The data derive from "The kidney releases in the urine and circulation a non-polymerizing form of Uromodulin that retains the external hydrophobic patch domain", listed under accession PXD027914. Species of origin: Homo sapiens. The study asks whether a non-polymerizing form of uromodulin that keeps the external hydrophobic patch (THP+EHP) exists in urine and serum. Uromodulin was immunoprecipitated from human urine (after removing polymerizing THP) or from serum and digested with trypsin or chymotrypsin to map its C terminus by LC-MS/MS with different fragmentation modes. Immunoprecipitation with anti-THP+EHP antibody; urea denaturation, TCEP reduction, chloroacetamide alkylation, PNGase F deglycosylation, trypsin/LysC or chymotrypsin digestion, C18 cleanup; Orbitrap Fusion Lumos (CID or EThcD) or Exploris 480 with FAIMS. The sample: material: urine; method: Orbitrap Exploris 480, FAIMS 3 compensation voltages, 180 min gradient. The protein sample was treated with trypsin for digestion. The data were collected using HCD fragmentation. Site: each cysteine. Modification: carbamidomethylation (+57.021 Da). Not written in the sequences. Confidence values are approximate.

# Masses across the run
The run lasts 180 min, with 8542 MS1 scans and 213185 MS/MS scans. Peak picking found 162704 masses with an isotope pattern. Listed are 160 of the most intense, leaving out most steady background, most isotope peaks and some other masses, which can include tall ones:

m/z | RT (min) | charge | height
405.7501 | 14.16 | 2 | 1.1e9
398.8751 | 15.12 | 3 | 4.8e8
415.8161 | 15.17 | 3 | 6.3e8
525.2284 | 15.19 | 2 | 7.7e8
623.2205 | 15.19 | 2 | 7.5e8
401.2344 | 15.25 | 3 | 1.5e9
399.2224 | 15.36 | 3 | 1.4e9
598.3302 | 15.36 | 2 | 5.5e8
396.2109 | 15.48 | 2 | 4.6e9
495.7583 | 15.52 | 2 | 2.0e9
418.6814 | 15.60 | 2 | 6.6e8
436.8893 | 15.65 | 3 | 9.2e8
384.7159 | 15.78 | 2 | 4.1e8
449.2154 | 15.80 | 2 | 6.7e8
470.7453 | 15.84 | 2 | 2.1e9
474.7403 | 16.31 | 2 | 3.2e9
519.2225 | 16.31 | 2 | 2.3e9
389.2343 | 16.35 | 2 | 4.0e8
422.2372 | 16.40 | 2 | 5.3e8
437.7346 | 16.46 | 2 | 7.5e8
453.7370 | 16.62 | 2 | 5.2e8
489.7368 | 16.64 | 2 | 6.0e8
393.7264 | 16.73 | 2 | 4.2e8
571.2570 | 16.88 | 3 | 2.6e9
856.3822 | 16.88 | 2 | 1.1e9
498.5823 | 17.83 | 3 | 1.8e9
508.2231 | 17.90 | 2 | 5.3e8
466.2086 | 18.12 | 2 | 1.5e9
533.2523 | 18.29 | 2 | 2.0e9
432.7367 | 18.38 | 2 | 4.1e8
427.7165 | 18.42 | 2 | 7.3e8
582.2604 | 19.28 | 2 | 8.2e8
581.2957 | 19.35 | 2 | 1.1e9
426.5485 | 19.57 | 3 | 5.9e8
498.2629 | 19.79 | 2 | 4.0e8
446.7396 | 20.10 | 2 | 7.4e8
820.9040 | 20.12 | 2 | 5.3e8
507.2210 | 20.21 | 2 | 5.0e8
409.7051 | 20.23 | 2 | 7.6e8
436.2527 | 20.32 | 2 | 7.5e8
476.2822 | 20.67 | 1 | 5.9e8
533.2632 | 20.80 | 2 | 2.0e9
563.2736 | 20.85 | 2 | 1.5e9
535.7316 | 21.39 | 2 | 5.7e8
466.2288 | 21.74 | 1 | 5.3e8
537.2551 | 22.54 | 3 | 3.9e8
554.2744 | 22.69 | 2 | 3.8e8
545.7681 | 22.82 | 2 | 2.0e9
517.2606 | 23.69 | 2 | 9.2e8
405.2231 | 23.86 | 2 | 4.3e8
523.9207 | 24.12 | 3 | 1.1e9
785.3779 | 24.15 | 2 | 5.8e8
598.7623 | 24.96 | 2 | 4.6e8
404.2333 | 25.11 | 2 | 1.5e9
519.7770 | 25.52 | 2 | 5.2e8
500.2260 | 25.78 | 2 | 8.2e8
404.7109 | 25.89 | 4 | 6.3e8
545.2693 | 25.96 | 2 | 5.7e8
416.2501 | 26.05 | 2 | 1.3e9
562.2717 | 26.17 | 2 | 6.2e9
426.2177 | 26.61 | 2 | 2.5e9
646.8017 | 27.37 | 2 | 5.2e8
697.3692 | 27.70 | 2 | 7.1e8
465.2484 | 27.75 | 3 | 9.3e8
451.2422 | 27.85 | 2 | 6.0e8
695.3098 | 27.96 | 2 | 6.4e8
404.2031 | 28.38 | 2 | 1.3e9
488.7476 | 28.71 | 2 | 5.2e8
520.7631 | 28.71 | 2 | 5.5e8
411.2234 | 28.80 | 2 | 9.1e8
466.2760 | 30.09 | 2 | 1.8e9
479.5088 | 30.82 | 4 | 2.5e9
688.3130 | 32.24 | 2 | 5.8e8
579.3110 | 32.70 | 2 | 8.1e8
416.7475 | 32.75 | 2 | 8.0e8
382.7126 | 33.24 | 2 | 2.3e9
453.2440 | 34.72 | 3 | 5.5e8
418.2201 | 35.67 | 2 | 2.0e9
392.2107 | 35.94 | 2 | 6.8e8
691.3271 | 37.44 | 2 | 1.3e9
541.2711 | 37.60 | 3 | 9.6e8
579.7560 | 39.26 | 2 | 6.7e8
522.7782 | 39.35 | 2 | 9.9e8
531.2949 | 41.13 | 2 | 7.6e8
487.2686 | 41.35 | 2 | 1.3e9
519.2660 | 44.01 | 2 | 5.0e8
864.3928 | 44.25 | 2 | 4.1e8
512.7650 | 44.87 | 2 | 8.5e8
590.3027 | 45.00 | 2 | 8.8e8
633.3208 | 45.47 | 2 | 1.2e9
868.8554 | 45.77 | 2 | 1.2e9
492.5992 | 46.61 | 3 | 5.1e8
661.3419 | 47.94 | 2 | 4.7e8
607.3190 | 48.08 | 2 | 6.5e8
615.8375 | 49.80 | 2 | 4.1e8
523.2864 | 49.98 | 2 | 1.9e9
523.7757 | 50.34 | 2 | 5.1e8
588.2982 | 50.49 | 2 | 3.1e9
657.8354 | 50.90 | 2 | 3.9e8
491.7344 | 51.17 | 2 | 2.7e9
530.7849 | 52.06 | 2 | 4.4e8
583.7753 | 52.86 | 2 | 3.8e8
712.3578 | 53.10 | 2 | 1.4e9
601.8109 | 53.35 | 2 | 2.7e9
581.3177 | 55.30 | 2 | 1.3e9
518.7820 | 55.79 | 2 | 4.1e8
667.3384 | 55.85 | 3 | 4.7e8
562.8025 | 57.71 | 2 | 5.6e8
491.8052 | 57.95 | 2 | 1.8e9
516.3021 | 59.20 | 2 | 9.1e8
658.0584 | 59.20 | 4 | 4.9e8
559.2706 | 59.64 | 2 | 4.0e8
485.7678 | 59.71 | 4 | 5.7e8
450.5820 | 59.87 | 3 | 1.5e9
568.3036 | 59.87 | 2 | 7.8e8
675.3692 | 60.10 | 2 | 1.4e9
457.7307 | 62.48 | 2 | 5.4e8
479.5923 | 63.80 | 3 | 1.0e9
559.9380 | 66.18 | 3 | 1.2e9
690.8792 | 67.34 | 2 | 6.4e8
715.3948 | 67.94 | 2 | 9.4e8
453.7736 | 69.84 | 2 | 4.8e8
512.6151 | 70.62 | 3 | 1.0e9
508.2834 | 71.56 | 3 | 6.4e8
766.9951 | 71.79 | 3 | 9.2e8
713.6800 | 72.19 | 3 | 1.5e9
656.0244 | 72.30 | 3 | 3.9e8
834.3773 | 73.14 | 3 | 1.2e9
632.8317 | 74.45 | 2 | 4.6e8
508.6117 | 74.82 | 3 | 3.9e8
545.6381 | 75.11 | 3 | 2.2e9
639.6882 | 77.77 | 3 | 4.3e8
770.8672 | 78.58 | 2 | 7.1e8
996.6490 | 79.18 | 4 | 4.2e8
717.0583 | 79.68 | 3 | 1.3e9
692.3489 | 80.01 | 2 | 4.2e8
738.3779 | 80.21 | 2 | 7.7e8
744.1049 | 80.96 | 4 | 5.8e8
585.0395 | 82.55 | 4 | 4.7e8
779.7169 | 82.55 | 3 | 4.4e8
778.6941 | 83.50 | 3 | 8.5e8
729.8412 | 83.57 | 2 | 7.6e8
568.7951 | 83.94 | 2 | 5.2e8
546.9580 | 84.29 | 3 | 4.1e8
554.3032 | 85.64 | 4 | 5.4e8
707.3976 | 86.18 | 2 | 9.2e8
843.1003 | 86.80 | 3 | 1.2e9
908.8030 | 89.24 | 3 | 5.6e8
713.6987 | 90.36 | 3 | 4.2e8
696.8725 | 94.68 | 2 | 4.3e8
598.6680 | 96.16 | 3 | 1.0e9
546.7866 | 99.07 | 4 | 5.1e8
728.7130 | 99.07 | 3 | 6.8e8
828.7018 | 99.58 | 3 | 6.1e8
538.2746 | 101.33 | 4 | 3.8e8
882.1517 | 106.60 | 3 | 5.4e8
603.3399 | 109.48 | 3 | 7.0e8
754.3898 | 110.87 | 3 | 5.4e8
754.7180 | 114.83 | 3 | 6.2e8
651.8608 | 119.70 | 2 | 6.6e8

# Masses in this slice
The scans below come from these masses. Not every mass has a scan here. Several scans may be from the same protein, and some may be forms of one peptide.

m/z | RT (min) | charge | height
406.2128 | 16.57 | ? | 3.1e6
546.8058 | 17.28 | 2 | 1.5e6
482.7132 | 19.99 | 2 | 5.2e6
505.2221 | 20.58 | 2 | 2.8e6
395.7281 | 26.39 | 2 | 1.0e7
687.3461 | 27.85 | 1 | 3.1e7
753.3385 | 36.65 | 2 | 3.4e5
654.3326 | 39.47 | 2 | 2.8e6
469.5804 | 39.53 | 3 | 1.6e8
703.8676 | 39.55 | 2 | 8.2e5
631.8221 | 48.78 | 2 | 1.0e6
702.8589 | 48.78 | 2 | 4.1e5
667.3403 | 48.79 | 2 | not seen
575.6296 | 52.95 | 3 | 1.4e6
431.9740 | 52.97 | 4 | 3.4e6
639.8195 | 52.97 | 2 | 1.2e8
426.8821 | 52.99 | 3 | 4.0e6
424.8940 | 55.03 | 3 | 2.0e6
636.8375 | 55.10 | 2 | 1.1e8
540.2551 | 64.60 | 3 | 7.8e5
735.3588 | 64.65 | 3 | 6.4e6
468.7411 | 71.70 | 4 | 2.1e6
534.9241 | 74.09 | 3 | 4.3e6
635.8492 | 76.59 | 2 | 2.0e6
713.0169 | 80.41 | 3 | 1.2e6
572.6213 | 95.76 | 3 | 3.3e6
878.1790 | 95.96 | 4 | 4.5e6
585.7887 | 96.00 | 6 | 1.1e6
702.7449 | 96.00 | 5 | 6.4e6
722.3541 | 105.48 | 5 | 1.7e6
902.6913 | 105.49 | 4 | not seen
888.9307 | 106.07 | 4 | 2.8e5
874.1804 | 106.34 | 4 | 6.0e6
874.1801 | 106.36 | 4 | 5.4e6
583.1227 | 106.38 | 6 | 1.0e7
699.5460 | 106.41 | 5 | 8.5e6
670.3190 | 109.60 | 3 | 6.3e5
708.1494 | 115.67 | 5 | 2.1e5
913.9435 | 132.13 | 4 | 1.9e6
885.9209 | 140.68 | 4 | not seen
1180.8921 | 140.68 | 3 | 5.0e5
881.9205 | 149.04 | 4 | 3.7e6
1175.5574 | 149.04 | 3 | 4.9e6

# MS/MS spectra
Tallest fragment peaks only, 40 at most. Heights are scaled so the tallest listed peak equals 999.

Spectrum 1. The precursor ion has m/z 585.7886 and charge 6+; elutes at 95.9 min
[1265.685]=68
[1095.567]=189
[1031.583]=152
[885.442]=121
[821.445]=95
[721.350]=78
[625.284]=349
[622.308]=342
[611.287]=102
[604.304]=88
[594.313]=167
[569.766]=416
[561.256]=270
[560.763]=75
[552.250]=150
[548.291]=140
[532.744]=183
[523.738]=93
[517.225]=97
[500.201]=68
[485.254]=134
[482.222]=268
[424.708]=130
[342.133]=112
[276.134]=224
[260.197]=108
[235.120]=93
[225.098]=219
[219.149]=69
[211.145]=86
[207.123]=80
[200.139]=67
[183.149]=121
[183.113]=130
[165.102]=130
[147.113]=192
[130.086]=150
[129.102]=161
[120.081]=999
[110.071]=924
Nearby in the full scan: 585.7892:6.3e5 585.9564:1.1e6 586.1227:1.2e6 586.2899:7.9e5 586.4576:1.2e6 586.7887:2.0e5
What each peak is: F immonium (120.081), H immonium (110.071), b11++ (625.284), b5 (622.308), b10++ (561.256), b8++ (482.222), internal FQ (276.134), b2 (225.098), y1 (147.113), y9 (1095.567), b9++ (532.744), a5 (594.313), y1-H2O (129.102), y9-CH4SO (1031.583), b10-H2O++ (552.250), y1-NH3 (130.086), y9++ (548.291), b4 (485.254), b7++ (424.708), y7 (885.442), internal PL-CO (183.149), y2 (260.197), y7-CH4SO (821.445), internal HP (235.120), b9-H2O++ (523.738), b5-H2O (604.304), internal PL (211.145), internal HP-CO (207.123), internal PEDTG (500.201), y11-CH4SO (1265.685)
First choice: HSLFHPEDTGQVFQVSHSFPHPLYDM[Oxidation]SLLK
P(correct): 90%

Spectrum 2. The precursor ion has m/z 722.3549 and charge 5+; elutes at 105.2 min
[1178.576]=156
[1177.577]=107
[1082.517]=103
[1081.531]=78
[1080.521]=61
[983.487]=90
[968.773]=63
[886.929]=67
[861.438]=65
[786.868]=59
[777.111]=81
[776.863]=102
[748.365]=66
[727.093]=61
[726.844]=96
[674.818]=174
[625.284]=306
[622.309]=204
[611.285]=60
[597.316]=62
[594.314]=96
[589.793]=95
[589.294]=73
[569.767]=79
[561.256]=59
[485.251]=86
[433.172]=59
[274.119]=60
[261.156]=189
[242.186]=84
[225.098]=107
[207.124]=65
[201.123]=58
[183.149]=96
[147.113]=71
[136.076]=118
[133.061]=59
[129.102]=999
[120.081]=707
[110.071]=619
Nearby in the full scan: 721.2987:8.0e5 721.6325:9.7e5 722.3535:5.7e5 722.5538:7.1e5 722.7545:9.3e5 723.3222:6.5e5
Compared with scan 1, this peptide measures about 98.05 Da heavier. Shared peaks include scan 1's b2, b4, b5, b10++ and b11++. Moved by the same mass, divided by the ion's charge: that scan's y7 to 983.487 (y8 here), y9++ to 597.316 (y10++ here).
What each peak is: F immonium (120.081), H immonium (110.071), b11++ (625.284), b5 (622.309), y2 (261.156), b12++ (674.818), Y immonium (136.076), b2 (225.098), a5 (594.314), y8 (983.487), b4 (485.251), internal LK (242.186), y10++ (597.316), y1 (133.061), b10++ (561.256), internal SL (201.123)
First choice: HSLFHPEDTGQVFQVSHSFPHPLYDMSLLKN
P(correct): 90%

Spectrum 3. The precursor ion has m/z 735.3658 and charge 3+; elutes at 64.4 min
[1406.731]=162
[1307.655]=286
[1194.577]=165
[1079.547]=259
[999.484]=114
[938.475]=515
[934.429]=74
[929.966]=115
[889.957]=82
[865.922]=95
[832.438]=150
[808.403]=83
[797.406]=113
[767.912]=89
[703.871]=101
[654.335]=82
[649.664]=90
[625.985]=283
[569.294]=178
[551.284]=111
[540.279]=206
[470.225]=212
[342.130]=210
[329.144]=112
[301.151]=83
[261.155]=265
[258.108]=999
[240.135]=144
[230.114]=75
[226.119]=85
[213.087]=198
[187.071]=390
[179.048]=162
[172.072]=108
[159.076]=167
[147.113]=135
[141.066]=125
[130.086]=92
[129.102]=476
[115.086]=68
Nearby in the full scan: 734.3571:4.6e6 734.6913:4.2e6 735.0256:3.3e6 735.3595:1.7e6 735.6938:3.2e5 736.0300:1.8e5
What each peak is: b3 (258.108), y16++ (938.475), y1-H2O (129.102), b2 (187.071), y11 (1307.655), y2 (261.155), y9 (1079.547), internal PDEK (470.225), internal PDE (342.130), y9++ (540.279), internal PD (213.087), internal PDEKV (569.294), a2 (159.076), y10 (1194.577), y12 (1406.731), y14++ (832.438), internal AAP (240.135), y1 (147.113), y16-NH3++ (929.966), b4 (329.144), y12++ (703.871), y1-NH3 (130.086), y17+++ (649.664), y13++ (767.912), a4 (301.151), y15++ (889.957), y11++ (654.335), a3 (230.114)
First choice: ADAAPDEKVLDSGFREIENK
P(correct): 99%

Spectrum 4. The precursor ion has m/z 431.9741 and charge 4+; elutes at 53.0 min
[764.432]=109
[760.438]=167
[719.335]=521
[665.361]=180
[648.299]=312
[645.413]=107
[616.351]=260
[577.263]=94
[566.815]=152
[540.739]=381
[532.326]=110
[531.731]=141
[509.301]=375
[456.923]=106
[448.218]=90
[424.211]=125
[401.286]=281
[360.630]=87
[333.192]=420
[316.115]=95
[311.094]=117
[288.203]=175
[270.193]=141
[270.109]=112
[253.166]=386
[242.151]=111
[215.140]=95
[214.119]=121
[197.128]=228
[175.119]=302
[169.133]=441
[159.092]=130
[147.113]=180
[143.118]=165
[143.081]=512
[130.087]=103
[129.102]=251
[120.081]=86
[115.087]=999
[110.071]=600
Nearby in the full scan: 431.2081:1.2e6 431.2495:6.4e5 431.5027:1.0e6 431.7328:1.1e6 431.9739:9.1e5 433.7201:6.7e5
What each peak is: H immonium (110.071), b13++ (719.335), b2-NH3 (253.166), b10++ (540.739), y1 (175.119), y3 (401.286), y2 (288.203), y6 (760.438), b10-H2O++ (531.731), b2 (270.193), internal PGD (270.109), y4 (532.326), y5 (645.413)
First choice: LRPGDDSSHDLMLLR
P(correct): 99%

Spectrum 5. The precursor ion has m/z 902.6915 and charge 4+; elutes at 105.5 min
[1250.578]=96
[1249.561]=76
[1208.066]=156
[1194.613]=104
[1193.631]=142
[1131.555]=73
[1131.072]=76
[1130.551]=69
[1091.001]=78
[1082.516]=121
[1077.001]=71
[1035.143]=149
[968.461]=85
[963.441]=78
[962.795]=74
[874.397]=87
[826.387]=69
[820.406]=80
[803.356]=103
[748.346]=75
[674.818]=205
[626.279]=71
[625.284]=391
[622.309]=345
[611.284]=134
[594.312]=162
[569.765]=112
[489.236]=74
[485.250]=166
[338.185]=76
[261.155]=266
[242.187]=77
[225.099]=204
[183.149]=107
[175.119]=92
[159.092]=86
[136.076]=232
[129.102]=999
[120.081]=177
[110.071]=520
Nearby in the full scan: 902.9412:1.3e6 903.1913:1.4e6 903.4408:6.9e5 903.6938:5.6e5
The same neutral mass as scan 2, in a different charge state and at about the same time. The peaks in common include scan 2's b2, b4, b5, b11++, b12++ and y2.
What each peak is: H immonium (110.071), b11++ (625.284), b5 (622.309), y2 (261.155), Y immonium (136.076), b12++ (674.818), b2 (225.099), F immonium (120.081), b4 (485.250), a5 (594.312), b21++ (1208.066), y10 (1193.631), b19-NH3++ (1082.516), b25+++ (968.461), b19++ (1091.001), b8 (963.441), internal LK (242.187), b3 (338.185), b11 (1249.561), b13++ (748.346), internal PLYD (489.236), y19++ (1130.551)
First choice: HSLFHPEDTGQVFQVSHSFPHPLYDMSLLKN
P(correct): 90%

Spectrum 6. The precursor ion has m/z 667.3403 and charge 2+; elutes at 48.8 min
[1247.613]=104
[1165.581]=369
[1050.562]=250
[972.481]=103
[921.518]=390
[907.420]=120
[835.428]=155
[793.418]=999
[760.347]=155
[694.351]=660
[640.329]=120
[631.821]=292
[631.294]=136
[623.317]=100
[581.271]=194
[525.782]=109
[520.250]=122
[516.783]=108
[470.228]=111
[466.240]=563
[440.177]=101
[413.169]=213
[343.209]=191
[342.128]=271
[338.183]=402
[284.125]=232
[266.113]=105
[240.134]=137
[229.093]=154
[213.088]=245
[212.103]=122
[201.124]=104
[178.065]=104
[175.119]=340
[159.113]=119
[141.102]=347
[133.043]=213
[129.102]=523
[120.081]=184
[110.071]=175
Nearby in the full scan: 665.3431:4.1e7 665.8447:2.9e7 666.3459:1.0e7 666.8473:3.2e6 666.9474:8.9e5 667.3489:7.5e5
What each peak is: y7 (793.418), y6 (694.351), y4 (466.240), y8 (921.518), y10 (1165.581), a2 (141.102), y1 (175.119), y11++ (631.821), internal PDE (342.128), y9 (1050.562), internal PD (213.088), b3 (284.125), b4 (413.169), y5 (581.271), F immonium (120.081), b6 (640.329), internal PDEK (470.228), y9++ (525.782), y9-H2O++ (516.783), b3-H2O (266.113), y11-NH3++ (623.317)
First choice: APDEKVLDSGFR
P(correct): 99%

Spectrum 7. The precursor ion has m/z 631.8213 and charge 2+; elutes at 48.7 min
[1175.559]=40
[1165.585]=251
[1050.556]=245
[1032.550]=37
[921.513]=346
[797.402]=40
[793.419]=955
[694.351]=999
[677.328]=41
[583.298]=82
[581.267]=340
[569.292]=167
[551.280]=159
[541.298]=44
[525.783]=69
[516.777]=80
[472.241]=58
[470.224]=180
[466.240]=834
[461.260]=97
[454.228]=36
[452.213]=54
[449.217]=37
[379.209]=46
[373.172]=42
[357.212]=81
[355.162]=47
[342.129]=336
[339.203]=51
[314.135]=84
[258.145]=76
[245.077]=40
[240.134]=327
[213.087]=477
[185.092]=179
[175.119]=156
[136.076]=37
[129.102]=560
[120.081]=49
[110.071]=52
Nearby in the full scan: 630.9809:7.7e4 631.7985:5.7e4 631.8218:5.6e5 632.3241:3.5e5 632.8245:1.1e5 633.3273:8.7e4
Relative to scan 6, this peptide measures about 71.04 Da lighter. Recurring here: scan 6's y4, y5, y6, y7, y8, y9, y9++ and y10. Moved by the same mass: that scan's b3 to 213.087 (b2 here), b4 to 342.129 (b3 here), b6 to 569.292 (b5 here).
What each peak is: y6 (694.351), y7 (793.419), y4 (466.240), b2 (213.087), y8 (921.513), y5 (581.267), b3 (342.129), internal EK-H2O (240.134), y10 (1165.585), y9 (1050.556), b4 (470.224), a2 (185.092), b5 (569.292), b5-H2O (551.280), y1 (175.119), y8++ (461.260), a3 (314.135), y10++ (583.298), internal EKV (357.212), y9-H2O++ (516.777), internal EK (258.145), y9++ (525.783), internal DEKV (472.241), b4-H2O (452.213), internal EKV-H2O (339.203), F immonium (120.081), internal DEK-H2O (355.162), y3 (379.209), a5 (541.298), internal DEK (373.172), y6-NH3 (677.328), b7 (797.402), internal DE (245.077), y4-NH3 (449.217), y9-H2O (1032.550)
First choice: PDEKVLDSGFR
P(correct): 99%

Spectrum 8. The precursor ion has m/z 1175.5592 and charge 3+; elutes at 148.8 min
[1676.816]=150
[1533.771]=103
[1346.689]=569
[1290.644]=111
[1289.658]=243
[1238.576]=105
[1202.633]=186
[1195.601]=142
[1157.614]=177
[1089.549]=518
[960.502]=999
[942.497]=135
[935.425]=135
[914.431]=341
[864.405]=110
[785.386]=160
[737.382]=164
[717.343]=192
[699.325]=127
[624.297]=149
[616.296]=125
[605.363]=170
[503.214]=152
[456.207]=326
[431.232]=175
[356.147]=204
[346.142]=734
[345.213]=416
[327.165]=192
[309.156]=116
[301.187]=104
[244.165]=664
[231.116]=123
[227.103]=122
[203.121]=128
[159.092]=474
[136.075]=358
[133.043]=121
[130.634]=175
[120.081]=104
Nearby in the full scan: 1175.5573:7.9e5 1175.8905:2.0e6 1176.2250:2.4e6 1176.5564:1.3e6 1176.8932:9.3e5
What each peak is: y8 (960.502), b3 (346.142), y2 (244.165), y12 (1346.689), y9 (1089.549), W immonium (159.092), y3 (345.213), Y immonium (136.075), b8 (914.431), internal PTQE (456.207), y11 (1289.658), internal EPE (356.147), internal PEEFLT (717.343), internal PTQ (327.165), y10 (1202.633), y5 (605.363), b7 (785.386), internal PEEF (503.214), y15 (1676.816), internal PTQEPA (624.297), b11 (1195.601), y8-H2O (942.497), a2 (203.121), internal PEEFL (616.296), b2 (231.116), internal EP (227.103), C(cam) immonium (133.043), internal PTQ-H2O (309.156), F immonium (120.081)
First choice: VMDLPTQEPALGTTCYASGWGSIEPEEFLTPK
P(correct): 90%

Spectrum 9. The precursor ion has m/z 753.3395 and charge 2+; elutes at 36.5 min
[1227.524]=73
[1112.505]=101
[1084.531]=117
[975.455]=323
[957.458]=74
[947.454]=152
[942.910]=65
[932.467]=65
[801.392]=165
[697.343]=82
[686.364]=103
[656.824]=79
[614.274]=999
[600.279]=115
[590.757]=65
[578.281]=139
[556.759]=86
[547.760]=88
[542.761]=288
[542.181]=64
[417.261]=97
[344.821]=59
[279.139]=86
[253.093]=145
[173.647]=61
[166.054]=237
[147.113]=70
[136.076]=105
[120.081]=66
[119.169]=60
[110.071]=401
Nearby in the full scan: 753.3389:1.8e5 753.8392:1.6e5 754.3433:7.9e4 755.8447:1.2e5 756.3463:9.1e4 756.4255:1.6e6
What each peak is: b11++ (614.274), H immonium (110.071), b9 (975.455), y1 (166.054), b7 (801.392), a9 (947.454), internal HD (253.093), b6 (686.364), b10 (1112.505), b3 (417.261), b10-H2O++ (547.760), y2 (279.139), b10++ (556.759), F immonium (120.081)
First choice: FLRPGDDSSHDLM[Oxidation]
P(correct): 99%

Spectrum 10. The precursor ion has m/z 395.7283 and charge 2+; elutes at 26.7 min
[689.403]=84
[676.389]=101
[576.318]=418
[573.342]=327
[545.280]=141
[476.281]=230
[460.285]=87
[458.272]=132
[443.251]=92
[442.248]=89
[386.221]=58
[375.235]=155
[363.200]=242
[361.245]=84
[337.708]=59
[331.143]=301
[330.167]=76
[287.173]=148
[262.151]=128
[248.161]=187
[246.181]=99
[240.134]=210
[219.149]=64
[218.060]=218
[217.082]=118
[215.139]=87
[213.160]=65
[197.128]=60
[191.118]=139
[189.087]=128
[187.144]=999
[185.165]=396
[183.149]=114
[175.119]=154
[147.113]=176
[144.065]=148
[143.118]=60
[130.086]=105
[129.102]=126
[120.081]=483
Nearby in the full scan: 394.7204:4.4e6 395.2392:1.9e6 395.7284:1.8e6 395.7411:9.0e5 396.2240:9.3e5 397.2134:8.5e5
What each peak is: a2 (187.144), y5 (576.318), internal LGC (331.143), y1 (147.113), b5 (545.280), y1-H2O (129.102), y1-NH3 (130.086), y2 (246.181), b2 (215.139), y6 (689.403), b2-H2O (197.128)
First choice: TLGCLVK
P(correct): 90%

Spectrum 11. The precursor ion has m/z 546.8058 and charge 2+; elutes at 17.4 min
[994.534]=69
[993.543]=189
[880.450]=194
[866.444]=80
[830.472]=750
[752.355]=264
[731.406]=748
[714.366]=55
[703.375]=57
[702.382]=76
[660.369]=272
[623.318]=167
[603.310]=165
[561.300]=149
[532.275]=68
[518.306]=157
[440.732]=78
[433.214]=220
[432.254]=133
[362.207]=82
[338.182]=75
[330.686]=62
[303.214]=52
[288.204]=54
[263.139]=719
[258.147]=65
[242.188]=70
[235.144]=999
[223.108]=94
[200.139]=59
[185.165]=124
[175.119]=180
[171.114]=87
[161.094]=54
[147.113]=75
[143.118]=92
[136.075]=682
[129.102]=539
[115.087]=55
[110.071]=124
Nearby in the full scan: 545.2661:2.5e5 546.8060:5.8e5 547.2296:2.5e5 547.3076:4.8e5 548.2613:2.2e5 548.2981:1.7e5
What each peak is: a2 (235.144), y7 (830.472), y6 (731.406), b2 (263.139), Y immonium (136.075), y1-H2O (129.102), y5 (660.369), y8 (993.543), y4 (561.300), y3 (432.254), internal VA-CO (143.118), internal VA (171.114), b3 (362.207), y1 (147.113), y5++ (330.686), y2 (303.214)
First choice: VYVAVEERK
P(correct): 99%

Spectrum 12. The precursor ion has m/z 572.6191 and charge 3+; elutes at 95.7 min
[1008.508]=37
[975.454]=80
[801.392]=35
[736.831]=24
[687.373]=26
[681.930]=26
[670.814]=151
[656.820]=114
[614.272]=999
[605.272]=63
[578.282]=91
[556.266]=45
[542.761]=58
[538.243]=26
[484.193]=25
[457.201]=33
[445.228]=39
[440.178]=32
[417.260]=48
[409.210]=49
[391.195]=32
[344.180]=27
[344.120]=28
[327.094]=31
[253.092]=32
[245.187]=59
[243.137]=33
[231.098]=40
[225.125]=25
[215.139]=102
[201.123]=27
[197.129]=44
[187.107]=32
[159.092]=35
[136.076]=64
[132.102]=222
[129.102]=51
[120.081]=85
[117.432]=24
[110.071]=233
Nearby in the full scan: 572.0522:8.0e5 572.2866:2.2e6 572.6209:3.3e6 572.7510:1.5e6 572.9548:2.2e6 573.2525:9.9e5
Compared with scan 9, the neutral mass is about 210.17 Da heavier. The peaks in common include scan 9's b3, b7, b9 and b11++.
What each peak is: b11++ (614.272), H immonium (110.071), y1 (132.102), b12++ (670.814), F immonium (120.081), b9 (975.454), b11-H2O++ (605.272), y2 (245.187), b3 (417.260), b7 (801.392), internal HD (253.092)
First choice: FLRPGDDSSHDLMLL
P(correct): 99%

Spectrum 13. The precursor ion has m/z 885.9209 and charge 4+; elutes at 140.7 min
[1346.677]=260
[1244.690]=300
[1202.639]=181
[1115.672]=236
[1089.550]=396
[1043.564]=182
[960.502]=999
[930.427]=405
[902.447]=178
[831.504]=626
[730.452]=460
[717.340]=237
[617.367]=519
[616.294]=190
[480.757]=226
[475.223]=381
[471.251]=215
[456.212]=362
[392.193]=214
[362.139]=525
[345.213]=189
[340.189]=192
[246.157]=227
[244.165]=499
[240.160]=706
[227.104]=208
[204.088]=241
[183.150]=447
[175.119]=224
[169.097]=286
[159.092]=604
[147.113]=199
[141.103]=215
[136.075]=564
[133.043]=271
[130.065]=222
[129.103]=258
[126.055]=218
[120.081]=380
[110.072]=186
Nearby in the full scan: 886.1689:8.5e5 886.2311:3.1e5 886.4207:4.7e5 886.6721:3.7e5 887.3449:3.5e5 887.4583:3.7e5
Compared with scan 8, this peptide measures about 16.00 Da heavier. Shared peaks include scan 8's y2, y3, y8, y9, y10 and y12. Moved by the same mass: scan 8's b3 to 362.139, b8 to 930.427.
What each peak is: y8 (960.502), W immonium (159.092), Y immonium (136.075), b3 (362.139), y2 (244.165), b8 (930.427), y9 (1089.550), b4 (475.223), F immonium (120.081), internal PTQE (456.212), internal PA (169.097), C(cam) immonium (133.043), y12 (1346.677), y1-H2O (129.103), y8++ (480.757), internal PA-CO (141.103), internal EP (227.104), y1 (147.113), internal IEP (340.189), y3 (345.213), y10 (1202.639)
First choice: VM[Oxidation]DLPTQEPALGTTCYASGWGSIEPEEFLTPK
P(correct): 90%

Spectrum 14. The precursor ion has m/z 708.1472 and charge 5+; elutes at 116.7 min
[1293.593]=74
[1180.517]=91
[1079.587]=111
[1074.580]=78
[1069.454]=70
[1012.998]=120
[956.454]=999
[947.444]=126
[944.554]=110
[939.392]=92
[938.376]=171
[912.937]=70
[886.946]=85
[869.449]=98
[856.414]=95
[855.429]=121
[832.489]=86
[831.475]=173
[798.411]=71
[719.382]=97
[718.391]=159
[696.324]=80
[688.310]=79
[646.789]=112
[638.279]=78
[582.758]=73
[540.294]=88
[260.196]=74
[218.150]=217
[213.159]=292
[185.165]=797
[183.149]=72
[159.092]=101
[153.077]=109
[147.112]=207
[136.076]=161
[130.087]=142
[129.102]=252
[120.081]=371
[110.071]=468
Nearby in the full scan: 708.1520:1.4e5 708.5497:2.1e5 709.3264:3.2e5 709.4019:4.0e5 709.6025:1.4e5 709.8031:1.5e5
What each peak is: no ion series assigned
First choice: none found

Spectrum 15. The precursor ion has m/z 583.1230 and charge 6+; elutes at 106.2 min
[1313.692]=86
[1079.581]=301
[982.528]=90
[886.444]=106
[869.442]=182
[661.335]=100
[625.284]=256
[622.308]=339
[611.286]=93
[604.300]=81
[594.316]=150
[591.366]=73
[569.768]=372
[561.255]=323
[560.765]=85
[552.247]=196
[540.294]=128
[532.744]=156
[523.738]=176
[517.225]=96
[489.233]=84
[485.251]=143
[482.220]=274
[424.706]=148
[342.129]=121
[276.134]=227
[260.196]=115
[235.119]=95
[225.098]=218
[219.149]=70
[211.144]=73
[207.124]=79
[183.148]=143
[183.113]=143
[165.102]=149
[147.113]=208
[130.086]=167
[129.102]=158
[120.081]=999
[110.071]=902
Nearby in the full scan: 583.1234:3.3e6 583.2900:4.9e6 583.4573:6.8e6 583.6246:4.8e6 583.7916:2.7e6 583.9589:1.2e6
Relative to scan 1, the neutral mass is about 15.99 Da lighter. Recurring here: that scan's b5, b7++, b8++, b9++, b10++, b11++, y1 and y2. Moved by the same mass, divided by the ion's charge: that scan's y7 to 869.442, y9 to 1079.581, y9++ to 540.294.
What each peak is: F immonium (120.081), H immonium (110.071), b5 (622.308), b10++ (561.255), y9 (1079.581), b8++ (482.220), b11++ (625.284), internal FQ (276.134), b2 (225.098), y1 (147.113), b10-H2O++ (552.247), y7 (869.442), b9-H2O++ (523.738), y1-NH3 (130.086), y1-H2O (129.102), b9++ (532.744), a5 (594.316), b7++ (424.706), b4 (485.251), internal PL-CO (183.148), y9++ (540.294), internal PED (342.129), y2 (260.196), y15++ (886.444), internal HP (235.119), y8 (982.528), y11 (1313.692), internal PLYD (489.233), b5-H2O (604.300), internal HP-CO (207.124), internal PL (211.144)
First choice: HSLFHPEDTGQVFQVSHSFPHPLYDMSLLK
P(correct): 99%

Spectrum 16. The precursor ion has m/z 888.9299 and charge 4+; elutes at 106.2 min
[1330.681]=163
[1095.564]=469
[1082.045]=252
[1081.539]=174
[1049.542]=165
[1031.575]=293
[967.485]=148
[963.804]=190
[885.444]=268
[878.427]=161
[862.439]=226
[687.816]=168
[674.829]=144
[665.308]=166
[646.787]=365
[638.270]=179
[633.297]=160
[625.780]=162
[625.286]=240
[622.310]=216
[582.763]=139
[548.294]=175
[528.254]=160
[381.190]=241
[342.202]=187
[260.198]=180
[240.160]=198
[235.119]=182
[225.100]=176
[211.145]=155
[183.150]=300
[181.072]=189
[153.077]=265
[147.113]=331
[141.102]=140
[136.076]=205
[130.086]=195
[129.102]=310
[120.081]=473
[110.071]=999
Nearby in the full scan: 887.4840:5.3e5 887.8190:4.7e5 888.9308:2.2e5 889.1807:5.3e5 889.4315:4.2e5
What each peak is: H immonium (110.071), F immonium (120.081), y9 (1095.564), b11++ (646.787), y1 (147.113), y1-H2O (129.102), internal PL-CO (183.150), y9-CH4SO (1031.575), y7 (885.444), a1 (153.077), y18++ 13C (1082.045), b3 (381.190), Y immonium (136.076), y1-NH3 (130.086), b1 (181.072), internal HP (235.119), y2 (260.198), b11-NH3++ (638.270), internal SH (225.100), y9++ (548.294), y18++ (1081.539), b12-NH3++ (687.816), b5 (665.308), y18-CH4SO++ (1049.542), b4 (528.254), internal PL (211.145), b10++ (582.763)
First choice: [Carbamyl]-HSLFHPEDTGQVFQVSHSFPHPLYDM[Oxidation]SLLK
P(correct): 30%

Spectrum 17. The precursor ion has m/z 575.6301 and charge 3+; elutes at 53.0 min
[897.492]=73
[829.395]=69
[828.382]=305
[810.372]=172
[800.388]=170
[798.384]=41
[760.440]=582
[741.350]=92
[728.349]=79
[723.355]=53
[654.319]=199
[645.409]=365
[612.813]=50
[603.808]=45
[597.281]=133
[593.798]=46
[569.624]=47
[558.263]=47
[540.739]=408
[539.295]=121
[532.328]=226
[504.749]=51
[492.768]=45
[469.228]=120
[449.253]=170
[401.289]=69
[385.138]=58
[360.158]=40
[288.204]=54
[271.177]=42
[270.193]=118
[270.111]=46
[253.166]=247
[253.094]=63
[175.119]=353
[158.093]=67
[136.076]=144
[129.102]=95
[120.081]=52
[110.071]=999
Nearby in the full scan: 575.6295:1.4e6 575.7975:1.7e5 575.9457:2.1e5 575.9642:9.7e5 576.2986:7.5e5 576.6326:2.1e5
Same neutral mass as scan 4, at another charge and at about the same time. The peaks in common include that scan's b2, b10++, y1, y2, y3, y4, y5 and y6.
What each peak is: H immonium (110.071), y6 (760.440), b10++ (540.739), y5 (645.409), y1 (175.119), b8 (828.382), b2-NH3 (253.166), y4 (532.328), b6 (654.319), b8-H2O (810.372), y7++ (449.253), a8 (800.388), b11++ (597.281), b5 (539.295), b2 (270.193), b7 (741.350), y13++ (728.349), y7 (897.492), y3 (401.289), y1-NH3 (158.093), internal HD (253.094), internal PGDD (385.138), y2 (288.204), prec-H2O+++ (569.624), internal PGD (270.111), y10++ (593.798), y8++ (492.768), y2-NH3 (271.177), internal DLM (360.158)
First choice: LRPGDDSSHDLMLLR
P(correct): 99%

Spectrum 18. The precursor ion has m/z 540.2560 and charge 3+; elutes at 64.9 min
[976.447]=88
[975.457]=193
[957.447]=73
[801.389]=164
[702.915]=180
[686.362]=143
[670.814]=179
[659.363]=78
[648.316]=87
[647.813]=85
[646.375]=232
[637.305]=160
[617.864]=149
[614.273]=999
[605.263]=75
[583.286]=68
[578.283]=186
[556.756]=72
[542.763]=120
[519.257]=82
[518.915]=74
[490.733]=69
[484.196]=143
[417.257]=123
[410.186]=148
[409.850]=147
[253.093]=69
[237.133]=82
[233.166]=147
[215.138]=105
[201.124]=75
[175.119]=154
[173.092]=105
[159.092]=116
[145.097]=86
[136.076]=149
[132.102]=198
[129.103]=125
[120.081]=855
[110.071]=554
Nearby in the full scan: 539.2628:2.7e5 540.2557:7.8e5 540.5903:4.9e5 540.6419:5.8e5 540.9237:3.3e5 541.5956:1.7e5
Against scan 9, this peptide measures about 113.08 Da heavier. The peaks in common include that scan's b3, b6, b7, b9, b10++ and b11++.
What each peak is: b11++ (614.273), F immonium (120.081), H immonium (110.071), y1 (132.102), b9 (975.457), b12++ (670.814), b7 (801.389), a2 (233.166), b6 (686.362), b3 (417.257), y2-CH4SO (215.138), b11-H2O++ (605.263), b9-H2O (957.447), b10++ (556.756), internal HD (253.093)
First choice: FLRPGDDSSHDLM[Oxidation]L
P(correct): 99%

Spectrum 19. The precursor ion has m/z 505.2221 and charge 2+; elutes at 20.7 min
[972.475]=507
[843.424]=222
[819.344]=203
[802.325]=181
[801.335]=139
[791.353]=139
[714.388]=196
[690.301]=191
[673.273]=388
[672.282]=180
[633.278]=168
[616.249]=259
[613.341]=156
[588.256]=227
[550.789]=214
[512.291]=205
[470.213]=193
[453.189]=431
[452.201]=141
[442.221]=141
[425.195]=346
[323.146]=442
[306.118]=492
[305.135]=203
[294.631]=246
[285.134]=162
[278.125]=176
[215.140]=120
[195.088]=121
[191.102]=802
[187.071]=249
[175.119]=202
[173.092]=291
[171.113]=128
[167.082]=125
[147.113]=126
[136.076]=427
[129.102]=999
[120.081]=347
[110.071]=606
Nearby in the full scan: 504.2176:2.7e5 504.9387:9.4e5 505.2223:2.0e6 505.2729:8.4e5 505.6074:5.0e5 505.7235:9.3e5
What each peak is: y2 (191.102), H immonium (110.071), b3-NH3 (306.118), b3 (323.146), b4-NH3 (453.189), Y immonium (136.076), b6-NH3 (673.273), F immonium (120.081), y2-H2O (173.092), b5-NH3 (616.249), internal GE (187.071), b3-H2O (305.135), b7 (819.344), b4 (470.213), b6 (690.301), b6-H2O (672.282), b5 (633.278), internal HF (285.134), a4 (442.221), b4-H2O (452.201), b7-H2O (801.335), internal GH (195.088)
First choice: QGHFYGETA
P(correct): 99%

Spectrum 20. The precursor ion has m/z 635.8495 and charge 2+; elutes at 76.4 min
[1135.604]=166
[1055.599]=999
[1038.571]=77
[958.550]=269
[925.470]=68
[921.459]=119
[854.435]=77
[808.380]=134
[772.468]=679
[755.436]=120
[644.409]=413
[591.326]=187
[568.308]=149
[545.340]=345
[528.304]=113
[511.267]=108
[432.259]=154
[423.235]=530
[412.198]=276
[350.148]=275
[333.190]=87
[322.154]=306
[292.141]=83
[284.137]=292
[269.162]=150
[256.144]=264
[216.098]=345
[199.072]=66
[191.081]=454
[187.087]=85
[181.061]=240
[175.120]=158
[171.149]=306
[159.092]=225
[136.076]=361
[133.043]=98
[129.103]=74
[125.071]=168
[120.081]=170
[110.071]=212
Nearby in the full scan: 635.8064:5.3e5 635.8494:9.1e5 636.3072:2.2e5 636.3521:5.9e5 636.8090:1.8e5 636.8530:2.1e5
What each peak is: y9 (1055.599), y7 (772.468), y6 (644.409), b2 (216.098), y5 (545.340), internal QPW (412.198), y8 (958.550), W immonium (159.092), y1 (175.120), y4 (432.259), y7-NH3 (755.436), y9++ (528.304), internal PWQV (511.267), y3 (333.190), y9-NH3 (1038.571), b2-NH3 (199.072)
First choice: SQPWQVLVASR
P(correct): 99%

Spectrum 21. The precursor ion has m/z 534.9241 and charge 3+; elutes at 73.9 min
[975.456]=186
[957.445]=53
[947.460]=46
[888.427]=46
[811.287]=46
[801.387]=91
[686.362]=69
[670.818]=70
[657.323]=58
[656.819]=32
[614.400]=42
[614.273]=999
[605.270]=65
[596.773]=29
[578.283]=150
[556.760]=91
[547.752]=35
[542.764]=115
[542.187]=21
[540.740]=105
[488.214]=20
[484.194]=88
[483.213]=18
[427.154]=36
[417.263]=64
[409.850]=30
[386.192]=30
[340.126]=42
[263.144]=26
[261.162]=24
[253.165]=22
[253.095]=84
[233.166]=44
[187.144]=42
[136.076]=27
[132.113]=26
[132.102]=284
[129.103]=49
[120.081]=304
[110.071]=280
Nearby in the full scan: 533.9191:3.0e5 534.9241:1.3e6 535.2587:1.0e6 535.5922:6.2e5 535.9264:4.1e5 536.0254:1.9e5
Against scan 18, the neutral mass is about 16.00 Da lighter. Recurring here: that scan's b3, b6, b7, b9, b10++, b11++, b12++ and y1.
What each peak is: b11++ (614.273), F immonium (120.081), y1 (132.102), H immonium (110.071), b9 (975.456), b7 (801.387), b10++ (556.760), internal HD (253.095), b12++ (670.818), b6 (686.362), b11-H2O++ (605.270), b3 (417.263), b9-H2O (957.445), b8 (888.427), a9 (947.460), a2 (233.166), internal SHD (340.126), b10-H2O++ (547.752), y2 (263.144), b2 (261.162)
First choice: FLRPGDDSSHDLML
P(correct): 99%

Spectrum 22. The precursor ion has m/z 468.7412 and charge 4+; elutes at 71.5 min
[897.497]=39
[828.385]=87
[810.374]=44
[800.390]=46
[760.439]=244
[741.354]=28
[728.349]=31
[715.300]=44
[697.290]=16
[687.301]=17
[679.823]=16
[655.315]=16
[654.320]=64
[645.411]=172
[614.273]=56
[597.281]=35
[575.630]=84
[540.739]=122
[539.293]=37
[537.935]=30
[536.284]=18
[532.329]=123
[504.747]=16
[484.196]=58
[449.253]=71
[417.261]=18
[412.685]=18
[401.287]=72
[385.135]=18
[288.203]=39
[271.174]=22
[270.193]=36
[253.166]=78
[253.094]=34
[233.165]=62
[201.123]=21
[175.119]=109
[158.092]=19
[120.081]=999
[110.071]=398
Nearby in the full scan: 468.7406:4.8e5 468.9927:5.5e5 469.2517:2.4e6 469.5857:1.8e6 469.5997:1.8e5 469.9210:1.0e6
Compared with scan 17, the neutral mass is about 147.07 Da heavier. Recurring here: scan 17's y2, y3, y4, y5, y6, y7, y7++ and y13++. Shifted by that mass, divided by the ion's charge: that scan's b2 to 417.261 (b3 here), b10++ to 614.273 (b11++ here).
What each peak is: F immonium (120.081), H immonium (110.071), y6 (760.439), y5 (645.411), y4 (532.329), y1 (175.119), y15+++ (575.630), y3 (401.287), y7++ (449.253), a2 (233.165), b11++ (614.273), y2 (288.203), y7 (897.497), y2-H2O (270.193), internal HD (253.094), y13++ (728.349), y14+++ (537.935), y2-NH3 (271.174), y1-NH3 (158.092), internal PGDD (385.135), b3 (417.261), y9++ (536.284), y12++ (679.823)
First choice: FLRPGDDSSHDLMLLR
P(correct): 99%

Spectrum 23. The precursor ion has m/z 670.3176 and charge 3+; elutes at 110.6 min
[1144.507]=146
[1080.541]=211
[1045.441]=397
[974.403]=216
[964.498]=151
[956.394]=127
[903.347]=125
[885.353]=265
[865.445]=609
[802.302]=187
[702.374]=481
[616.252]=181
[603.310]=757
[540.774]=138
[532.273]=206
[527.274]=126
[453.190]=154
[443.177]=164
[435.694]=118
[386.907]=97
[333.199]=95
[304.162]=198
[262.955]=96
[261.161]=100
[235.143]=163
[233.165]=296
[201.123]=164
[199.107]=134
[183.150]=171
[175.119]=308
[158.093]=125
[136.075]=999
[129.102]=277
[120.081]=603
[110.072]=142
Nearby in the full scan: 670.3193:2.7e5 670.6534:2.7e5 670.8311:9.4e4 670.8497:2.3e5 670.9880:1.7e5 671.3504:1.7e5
What each peak is: Y immonium (136.075), y5 (603.310), y7 (865.445), F immonium (120.081), y6 (702.374), b10 (1045.441), y1 (175.119), b8-H2O (885.353), b9 (974.403), y4 (532.273), y2 (304.162), b5 (616.252), b8-H2O++ (443.177), b4 (453.190), y8 (964.498), b11 (1144.507), H immonium (110.072), b9-H2O (956.394), y1-NH3 (158.093)
First choice: [Gln->pyro-Glu]-QGHFYGETAAVYVAVEER
P(correct): 99%

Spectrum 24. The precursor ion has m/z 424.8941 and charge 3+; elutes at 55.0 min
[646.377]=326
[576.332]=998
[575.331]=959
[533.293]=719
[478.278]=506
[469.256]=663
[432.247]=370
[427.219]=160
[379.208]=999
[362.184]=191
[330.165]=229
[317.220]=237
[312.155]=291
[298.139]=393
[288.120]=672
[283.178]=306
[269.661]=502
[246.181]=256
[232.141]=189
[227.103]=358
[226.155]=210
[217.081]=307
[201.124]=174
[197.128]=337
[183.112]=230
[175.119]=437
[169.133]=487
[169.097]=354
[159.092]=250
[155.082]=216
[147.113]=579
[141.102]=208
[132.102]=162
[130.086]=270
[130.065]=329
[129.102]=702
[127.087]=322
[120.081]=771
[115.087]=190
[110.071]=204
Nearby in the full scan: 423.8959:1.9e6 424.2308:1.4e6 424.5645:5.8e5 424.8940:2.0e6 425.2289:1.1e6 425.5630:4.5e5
What each peak is: y7-H2O++ (379.208), y5 (533.293), y1-H2O (129.102), internal TDA (288.120), y1 (147.113), internal EPA (298.139), y4 (432.247), y6 (646.377), b3-H2O (312.155), y1-NH3 (130.086), y2 (246.181), y3 (317.220), b2-H2O (183.112), b3 (330.165), b2 (201.124), b4 (427.219)
First choice: LSEPAELTDAVK
P(correct): 99%

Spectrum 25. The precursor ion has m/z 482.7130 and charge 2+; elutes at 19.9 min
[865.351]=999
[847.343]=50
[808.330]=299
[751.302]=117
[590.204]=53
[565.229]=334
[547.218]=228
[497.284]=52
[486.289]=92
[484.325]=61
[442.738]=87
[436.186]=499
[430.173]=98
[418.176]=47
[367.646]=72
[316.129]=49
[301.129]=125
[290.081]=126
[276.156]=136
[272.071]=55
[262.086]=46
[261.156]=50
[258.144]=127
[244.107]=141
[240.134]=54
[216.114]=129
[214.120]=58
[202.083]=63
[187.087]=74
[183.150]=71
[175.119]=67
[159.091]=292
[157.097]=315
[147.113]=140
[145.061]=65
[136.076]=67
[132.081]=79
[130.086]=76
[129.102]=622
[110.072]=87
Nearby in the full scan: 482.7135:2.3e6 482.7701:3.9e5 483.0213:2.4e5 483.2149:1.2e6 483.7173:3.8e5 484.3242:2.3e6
What each peak is: y7 (865.351), a2 (129.102), y3 (436.186), y4 (565.229), b2 (157.097), y6 (808.330), W immonium (159.091), y4-H2O (547.218), internal GW (244.107), y1 (147.113), y2 (276.156), internal GW-CO (216.114), y2-H2O (258.144), internal EC (290.081), internal GGW (301.129), y5 (751.302), internal GGWE (430.173), y1-NH3 (130.086), y5-NH3++ (367.646), b3 (214.120), internal EC-H2O (272.071), y7-H2O (847.343), internal WE (316.129), y3-H2O (418.176), internal EC-CO (262.086)
First choice: VGGWECEK
P(correct): 99%

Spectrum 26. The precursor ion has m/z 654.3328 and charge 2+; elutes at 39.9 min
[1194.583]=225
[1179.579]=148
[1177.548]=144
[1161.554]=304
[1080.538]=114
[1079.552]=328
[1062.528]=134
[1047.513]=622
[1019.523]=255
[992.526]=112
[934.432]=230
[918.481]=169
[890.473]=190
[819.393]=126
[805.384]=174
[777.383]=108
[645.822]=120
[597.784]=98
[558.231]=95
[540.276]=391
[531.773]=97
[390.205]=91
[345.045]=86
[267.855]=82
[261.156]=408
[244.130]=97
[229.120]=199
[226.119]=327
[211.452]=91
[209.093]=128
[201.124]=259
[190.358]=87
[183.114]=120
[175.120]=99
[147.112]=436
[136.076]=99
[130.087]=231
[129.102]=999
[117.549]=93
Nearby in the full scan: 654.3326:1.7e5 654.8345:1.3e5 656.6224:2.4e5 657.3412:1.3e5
Compared with scan 3, this peptide measures about 896.42 Da lighter. Recurring here: that scan's y1, y2, y9, y9++ and y10.
What each peak is: y1-H2O (129.102), b9 (1047.513), y1 (147.112), y2 (261.156), y9++ (540.276), y9 (1079.552), b10 (1161.554), a2 (201.124), a9 (1019.523), y1-NH3 (130.087), y10 (1194.583), b2 (229.120), a8 (890.473), b7 (805.384), b8 (918.481), y10-NH3 (1177.548), y9-NH3 (1062.528), prec-NH3++ (645.822), y8 (992.526), y10++ (597.784), y2-NH3 (244.130), y9-NH3++ (531.773), y3 (390.205)
First choice: LDSGFREIENK
P(correct): 99%

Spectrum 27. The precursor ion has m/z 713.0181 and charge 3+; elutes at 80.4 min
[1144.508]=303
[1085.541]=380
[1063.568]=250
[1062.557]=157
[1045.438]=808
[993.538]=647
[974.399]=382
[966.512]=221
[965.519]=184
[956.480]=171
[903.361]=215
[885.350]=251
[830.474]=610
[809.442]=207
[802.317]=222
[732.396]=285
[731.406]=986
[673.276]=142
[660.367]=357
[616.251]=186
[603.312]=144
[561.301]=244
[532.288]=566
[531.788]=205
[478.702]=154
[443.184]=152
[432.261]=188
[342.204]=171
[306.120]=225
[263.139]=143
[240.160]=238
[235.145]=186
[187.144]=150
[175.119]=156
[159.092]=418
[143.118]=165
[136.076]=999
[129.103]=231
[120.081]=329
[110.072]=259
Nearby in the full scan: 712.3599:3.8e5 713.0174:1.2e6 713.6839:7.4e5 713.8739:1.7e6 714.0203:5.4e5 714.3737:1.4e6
Compared with scan 23, the neutral mass is about 128.10 Da heavier. The peaks in common include that scan's b5, b9, b10 and b11. Shifted by that mass: scan 23's y2 to 432.261 (y3 here), y4 to 660.367 (y5 here), y5 to 731.406 (y6 here), y6 to 830.474 (y7 here), y7 to 993.538 (y8 here).
What each peak is: Y immonium (136.076), y6 (731.406), b10 (1045.438), y8 (993.538), y7 (830.474), b9 (974.399), y5 (660.367), F immonium (120.081), b11 (1144.508), H immonium (110.072), b8-H2O (885.350), y4 (561.301), y1-H2O (129.103), b3 (306.120), b7 (802.317), b8 (903.361), y3 (432.261), b5 (616.251), internal VY-CO (235.145), b9-H2O++ (478.702), b8-H2O++ (443.184), internal VY (263.139), b6 (673.276)
First choice: [Gln->pyro-Glu]-QGHFYGETAAVYVAVEERK
P(correct): 99%

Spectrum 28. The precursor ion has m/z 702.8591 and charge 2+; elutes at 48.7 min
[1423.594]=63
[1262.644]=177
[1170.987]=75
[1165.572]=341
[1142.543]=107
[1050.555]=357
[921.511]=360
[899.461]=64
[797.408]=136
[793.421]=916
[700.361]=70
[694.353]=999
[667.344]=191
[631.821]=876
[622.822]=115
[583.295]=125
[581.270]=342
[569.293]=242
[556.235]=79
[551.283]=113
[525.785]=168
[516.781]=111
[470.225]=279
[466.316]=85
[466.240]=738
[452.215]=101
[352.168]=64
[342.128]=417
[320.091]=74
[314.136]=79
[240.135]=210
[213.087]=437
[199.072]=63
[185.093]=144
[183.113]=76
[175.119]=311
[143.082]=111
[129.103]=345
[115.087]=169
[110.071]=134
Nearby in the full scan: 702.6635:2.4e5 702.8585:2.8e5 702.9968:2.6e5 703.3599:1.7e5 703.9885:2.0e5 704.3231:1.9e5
Compared with scan 6, the neutral mass is about 71.04 Da heavier. Recurring here: that scan's y5, y6, y7, y8, y9, y9++, y10 and y11++.
What each peak is: y6 (694.353), y7 (793.421), y11++ (631.821), y4 (466.240), internal PD (213.087), internal PDE (342.128), y8 (921.511), y9 (1050.555), y5 (581.270), y10 (1165.572), y1 (175.119), internal PDEK (470.225), internal PDEKV (569.293), b3 (240.135), y12++ (667.344), y11 (1262.644), a2 (115.087), y9++ (525.785), internal PD-CO (185.093), y10++ (583.295), y11-H2O++ (622.822), y9-H2O++ (516.781), b2 (143.082)
First choice: AAPDEKVLDSGFR
P(correct): 99%

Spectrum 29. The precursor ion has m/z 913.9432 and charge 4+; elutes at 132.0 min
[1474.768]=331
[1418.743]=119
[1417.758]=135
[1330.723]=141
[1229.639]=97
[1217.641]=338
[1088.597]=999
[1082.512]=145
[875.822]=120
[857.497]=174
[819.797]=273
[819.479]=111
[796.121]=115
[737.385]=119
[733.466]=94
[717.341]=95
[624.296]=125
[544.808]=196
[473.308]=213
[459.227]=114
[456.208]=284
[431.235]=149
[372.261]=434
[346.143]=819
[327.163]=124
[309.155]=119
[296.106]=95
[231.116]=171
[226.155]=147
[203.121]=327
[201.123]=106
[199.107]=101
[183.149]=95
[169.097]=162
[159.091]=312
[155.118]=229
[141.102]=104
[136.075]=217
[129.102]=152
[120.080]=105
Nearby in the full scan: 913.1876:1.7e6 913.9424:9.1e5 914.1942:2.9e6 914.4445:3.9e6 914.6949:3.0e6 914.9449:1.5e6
Compared with scan 8, the neutral mass is about 128.09 Da heavier. Shared peaks include scan 8's b2 and b3. Shifted by that mass: scan 8's y2 to 372.261 (y3 here), y3 to 473.308 (y4 here), y5 to 733.466 (y6 here), y8 to 1088.597 (y9 here), y9 to 1217.641 (y10 here).
What each peak is: y9 (1088.597), b3 (346.143), y3 (372.261), y10 (1217.641), y13 (1474.768), a2 (203.121), W immonium (159.091), internal PTQE (456.208), Y immonium (136.075), y4 (473.308), y9++ (544.808), b2 (231.116), internal PA (169.097), y1-H2O (129.102), a4 (431.235), internal PK (226.155), b10 (1082.512), y11 (1330.723), y12 (1417.758), internal PTQEPA (624.296), b4 (459.227), internal SI (201.123), F immonium (120.080), internal PA-CO (141.102), internal PT (199.107), internal PEEFLT (717.341), y6 (733.466)
First choice: VMDLPTQEPALGTTCYASGWGSIEPEEFLTPKK
P(correct): 90%

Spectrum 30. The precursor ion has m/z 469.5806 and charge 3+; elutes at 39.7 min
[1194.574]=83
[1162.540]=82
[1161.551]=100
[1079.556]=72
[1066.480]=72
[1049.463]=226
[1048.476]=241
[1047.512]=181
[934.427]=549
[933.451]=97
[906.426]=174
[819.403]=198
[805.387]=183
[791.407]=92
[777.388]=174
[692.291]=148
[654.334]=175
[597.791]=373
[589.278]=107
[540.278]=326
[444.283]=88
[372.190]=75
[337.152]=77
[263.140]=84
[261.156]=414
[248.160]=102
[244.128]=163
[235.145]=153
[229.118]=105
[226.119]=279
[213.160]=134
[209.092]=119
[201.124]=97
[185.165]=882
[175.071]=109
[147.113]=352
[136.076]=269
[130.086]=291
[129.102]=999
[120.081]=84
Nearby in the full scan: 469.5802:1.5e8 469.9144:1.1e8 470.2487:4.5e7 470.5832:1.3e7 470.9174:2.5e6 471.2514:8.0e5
Against scan 26, the neutral mass is about 99.07 Da heavier. The peaks in common include that scan's y1, y2, y9, y9++, y10 and y10++.
What each peak is: y1-H2O (129.102), a2 (185.165), y2 (261.156), y10++ (597.791), y1 (147.113), y9++ (540.278), y1-NH3 (130.086), y11++ (654.334), y2-NH3 (244.128), b2 (213.160), y10-NH3++ (589.278), internal LD (229.118), internal LD-CO (201.124), F immonium (120.081), y10 (1194.574), y3-H2O (372.190), y9 (1079.556)
First choice: VLDSGFREIENK
P(correct): 90%

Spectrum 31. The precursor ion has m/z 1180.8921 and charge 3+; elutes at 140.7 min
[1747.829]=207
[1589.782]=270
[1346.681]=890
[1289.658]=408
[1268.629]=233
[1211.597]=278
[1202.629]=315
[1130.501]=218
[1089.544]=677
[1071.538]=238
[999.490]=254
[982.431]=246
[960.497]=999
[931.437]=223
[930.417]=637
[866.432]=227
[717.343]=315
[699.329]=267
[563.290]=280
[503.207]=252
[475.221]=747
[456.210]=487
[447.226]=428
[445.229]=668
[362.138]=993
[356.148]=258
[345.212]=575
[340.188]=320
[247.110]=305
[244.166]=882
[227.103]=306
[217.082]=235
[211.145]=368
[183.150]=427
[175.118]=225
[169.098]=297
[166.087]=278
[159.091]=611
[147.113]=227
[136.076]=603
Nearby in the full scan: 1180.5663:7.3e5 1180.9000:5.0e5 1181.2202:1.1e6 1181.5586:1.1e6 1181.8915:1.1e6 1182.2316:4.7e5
Same neutral mass as scan 13, at another charge and at about the same time. Recurring here: that scan's b8, y1, y2, y3, y8, y9, y10 and y12.
What each peak is: y8 (960.497), b3 (362.138), y12 (1346.681), y2 (244.166), b4 (475.221), y9 (1089.544), b8 (930.417), W immonium (159.091), Y immonium (136.076), y3 (345.212), internal PTQE (456.210), a4 (447.226), internal LP-CO (183.150), y11 (1289.658), internal LP (211.145), internal IEP (340.188), y10 (1202.629), internal PEEFLT (717.343), internal EP (227.103), b2 (247.110), internal PA (169.098), b11 (1211.597), y14 (1589.782), y9-H2O (1071.538), b12 (1268.629), y1 (147.113)
First choice: VM[Oxidation]DLPTQEPALGTTCYASGWGSIEPEEFLTPK
P(correct): 99%

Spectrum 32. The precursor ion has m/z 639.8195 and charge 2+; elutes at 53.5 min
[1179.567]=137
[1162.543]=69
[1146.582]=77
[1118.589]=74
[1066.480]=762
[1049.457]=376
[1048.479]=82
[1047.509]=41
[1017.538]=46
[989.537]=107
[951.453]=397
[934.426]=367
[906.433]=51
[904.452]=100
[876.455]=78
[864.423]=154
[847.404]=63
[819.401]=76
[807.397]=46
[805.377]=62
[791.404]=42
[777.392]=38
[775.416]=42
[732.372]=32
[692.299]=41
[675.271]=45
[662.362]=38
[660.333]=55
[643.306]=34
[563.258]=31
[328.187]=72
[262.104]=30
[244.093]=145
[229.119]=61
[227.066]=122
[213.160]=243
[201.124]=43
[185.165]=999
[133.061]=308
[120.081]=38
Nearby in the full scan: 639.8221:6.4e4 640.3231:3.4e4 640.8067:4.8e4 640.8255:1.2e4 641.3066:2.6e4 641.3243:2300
Compared with scan 30, this peptide measures about 128.10 Da lighter. Shared peaks include that scan's b2. Moved by the same mass: that scan's y2 to 133.061 (y1 here), y9 to 951.453 (y8 here), y10 to 1066.480 (y9 here).
What each peak is: a2 (185.165), y9 (1066.480), y8 (951.453), y9-NH3 (1049.457), y8-NH3 (934.426), y1 (133.061), b2 (213.160), y7 (864.423), y2-H2O (244.093), y10 (1179.567), a9 (989.537), b8 (904.452), y9-H2O (1048.479), a8 (876.455), b10 (1146.582), a10 (1118.589), b3 (328.187), y10-NH3 (1162.543), y7-NH3 (847.404), internal LD (229.119), y5 (660.333), b9 (1017.538), y6 (807.397), internal LD-CO (201.124), b7 (775.416), F immonium (120.081), y5-NH3 (643.306), y2 (262.104)
First choice: VLDSGFREIEN
P(correct): 99%

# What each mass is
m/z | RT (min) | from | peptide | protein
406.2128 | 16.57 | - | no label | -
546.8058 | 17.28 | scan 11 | VYVAVEERK | PIGR
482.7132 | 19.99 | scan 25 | VGGWECEK | KLK3 (or a close relative)
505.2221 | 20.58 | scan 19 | QGHFYGETA | PIGR
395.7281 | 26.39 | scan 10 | TLGCLVK | -
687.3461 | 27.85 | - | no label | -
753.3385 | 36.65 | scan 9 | FLRPGDDSSHDLM[Oxidation] | KLK3
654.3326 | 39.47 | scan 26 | LDSGFREIENK | PIGR
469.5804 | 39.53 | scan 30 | VLDSGFREIENK | PIGR
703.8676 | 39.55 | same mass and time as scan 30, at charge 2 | VLDSGFREIENK | PIGR
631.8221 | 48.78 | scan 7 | PDEKVLDSGFR | PIGR
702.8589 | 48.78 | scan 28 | AAPDEKVLDSGFR | PIGR
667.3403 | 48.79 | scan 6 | APDEKVLDSGFR | PIGR
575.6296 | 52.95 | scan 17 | LRPGDDSSHDLMLLR | KLK3
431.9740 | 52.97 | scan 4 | LRPGDDSSHDLMLLR | KLK3
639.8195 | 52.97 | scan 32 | VLDSGFREIEN | PIGR
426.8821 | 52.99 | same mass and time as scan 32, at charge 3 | VLDSGFREIEN | PIGR
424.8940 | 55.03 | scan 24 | LSEPAELTDAVK | KLK3
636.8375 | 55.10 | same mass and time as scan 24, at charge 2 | LSEPAELTDAVK | KLK3
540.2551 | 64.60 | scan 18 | FLRPGDDSSHDLM[Oxidation]L | KLK3
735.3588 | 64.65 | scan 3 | ADAAPDEKVLDSGFREIENK | PIGR
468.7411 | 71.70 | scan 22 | FLRPGDDSSHDLMLLR | KLK3
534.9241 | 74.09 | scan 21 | FLRPGDDSSHDLML | KLK3
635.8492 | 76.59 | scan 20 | SQPWQVLVASR | KLK3
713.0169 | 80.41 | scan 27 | [Gln->pyro-Glu]-QGHFYGETAAVYVAVEERK | PIGR
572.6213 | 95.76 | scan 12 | FLRPGDDSSHDLMLL | KLK3
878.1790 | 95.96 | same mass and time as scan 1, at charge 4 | HSLFHPEDTGQVFQVSHSFPHPLYDM[Oxidation]SLLK | KLK3
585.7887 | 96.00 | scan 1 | HSLFHPEDTGQVFQVSHSFPHPLYDM[Oxidation]SLLK | KLK3
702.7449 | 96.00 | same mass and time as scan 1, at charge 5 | HSLFHPEDTGQVFQVSHSFPHPLYDM[Oxidation]SLLK | KLK3
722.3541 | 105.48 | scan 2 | HSLFHPEDTGQVFQVSHSFPHPLYDMSLLKN | KLK3
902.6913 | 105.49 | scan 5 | HSLFHPEDTGQVFQVSHSFPHPLYDMSLLKN | KLK3
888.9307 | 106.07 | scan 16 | [Carbamyl]-HSLFHPEDTGQVFQVSHSFPHPLYDM[Oxidation]SLLK (only a guess) | KLK3, if the peptide is right
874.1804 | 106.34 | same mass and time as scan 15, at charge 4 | HSLFHPEDTGQVFQVSHSFPHPLYDMSLLK | KLK3
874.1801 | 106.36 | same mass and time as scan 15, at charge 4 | HSLFHPEDTGQVFQVSHSFPHPLYDMSLLK | KLK3
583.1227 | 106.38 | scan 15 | HSLFHPEDTGQVFQVSHSFPHPLYDMSLLK | KLK3
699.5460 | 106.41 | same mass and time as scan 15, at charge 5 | HSLFHPEDTGQVFQVSHSFPHPLYDMSLLK | KLK3
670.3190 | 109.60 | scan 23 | [Gln->pyro-Glu]-QGHFYGETAAVYVAVEER | PIGR
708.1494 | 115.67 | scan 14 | no label | -
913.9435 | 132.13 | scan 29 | VMDLPTQEPALGTTCYASGWGSIEPEEFLTPKK | KLK3
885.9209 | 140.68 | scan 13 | VM[Oxidation]DLPTQEPALGTTCYASGWGSIEPEEFLTPK | KLK3
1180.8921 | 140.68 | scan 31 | VM[Oxidation]DLPTQEPALGTTCYASGWGSIEPEEFLTPK | KLK3
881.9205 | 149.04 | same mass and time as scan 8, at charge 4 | VMDLPTQEPALGTTCYASGWGSIEPEEFLTPK | KLK3
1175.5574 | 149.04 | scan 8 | VMDLPTQEPALGTTCYASGWGSIEPEEFLTPK | KLK3

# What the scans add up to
- Scans 1, 2, 4, 5, 8, 9, 12, 13, 15, 17, 18, 20, 21, 22, 24, 25, 29 and 31: 12 peptides of Prostate-specific antigen (KLK3, P07288). These scans cover residues 26-33, 35-45, 78-108 and 110-170 of its 261 residues. 1 of the peptides could also come from a close relative. Scan 16 may belong here too.
- Scans 3, 6, 7, 11, 19, 23, 26, 27, 28, 30 and 32: 11 peptides of Polymeric immunoglobulin receptor (PIGR, P01833). These scans cover residues 548-566 and 578-597 of its 764 residues.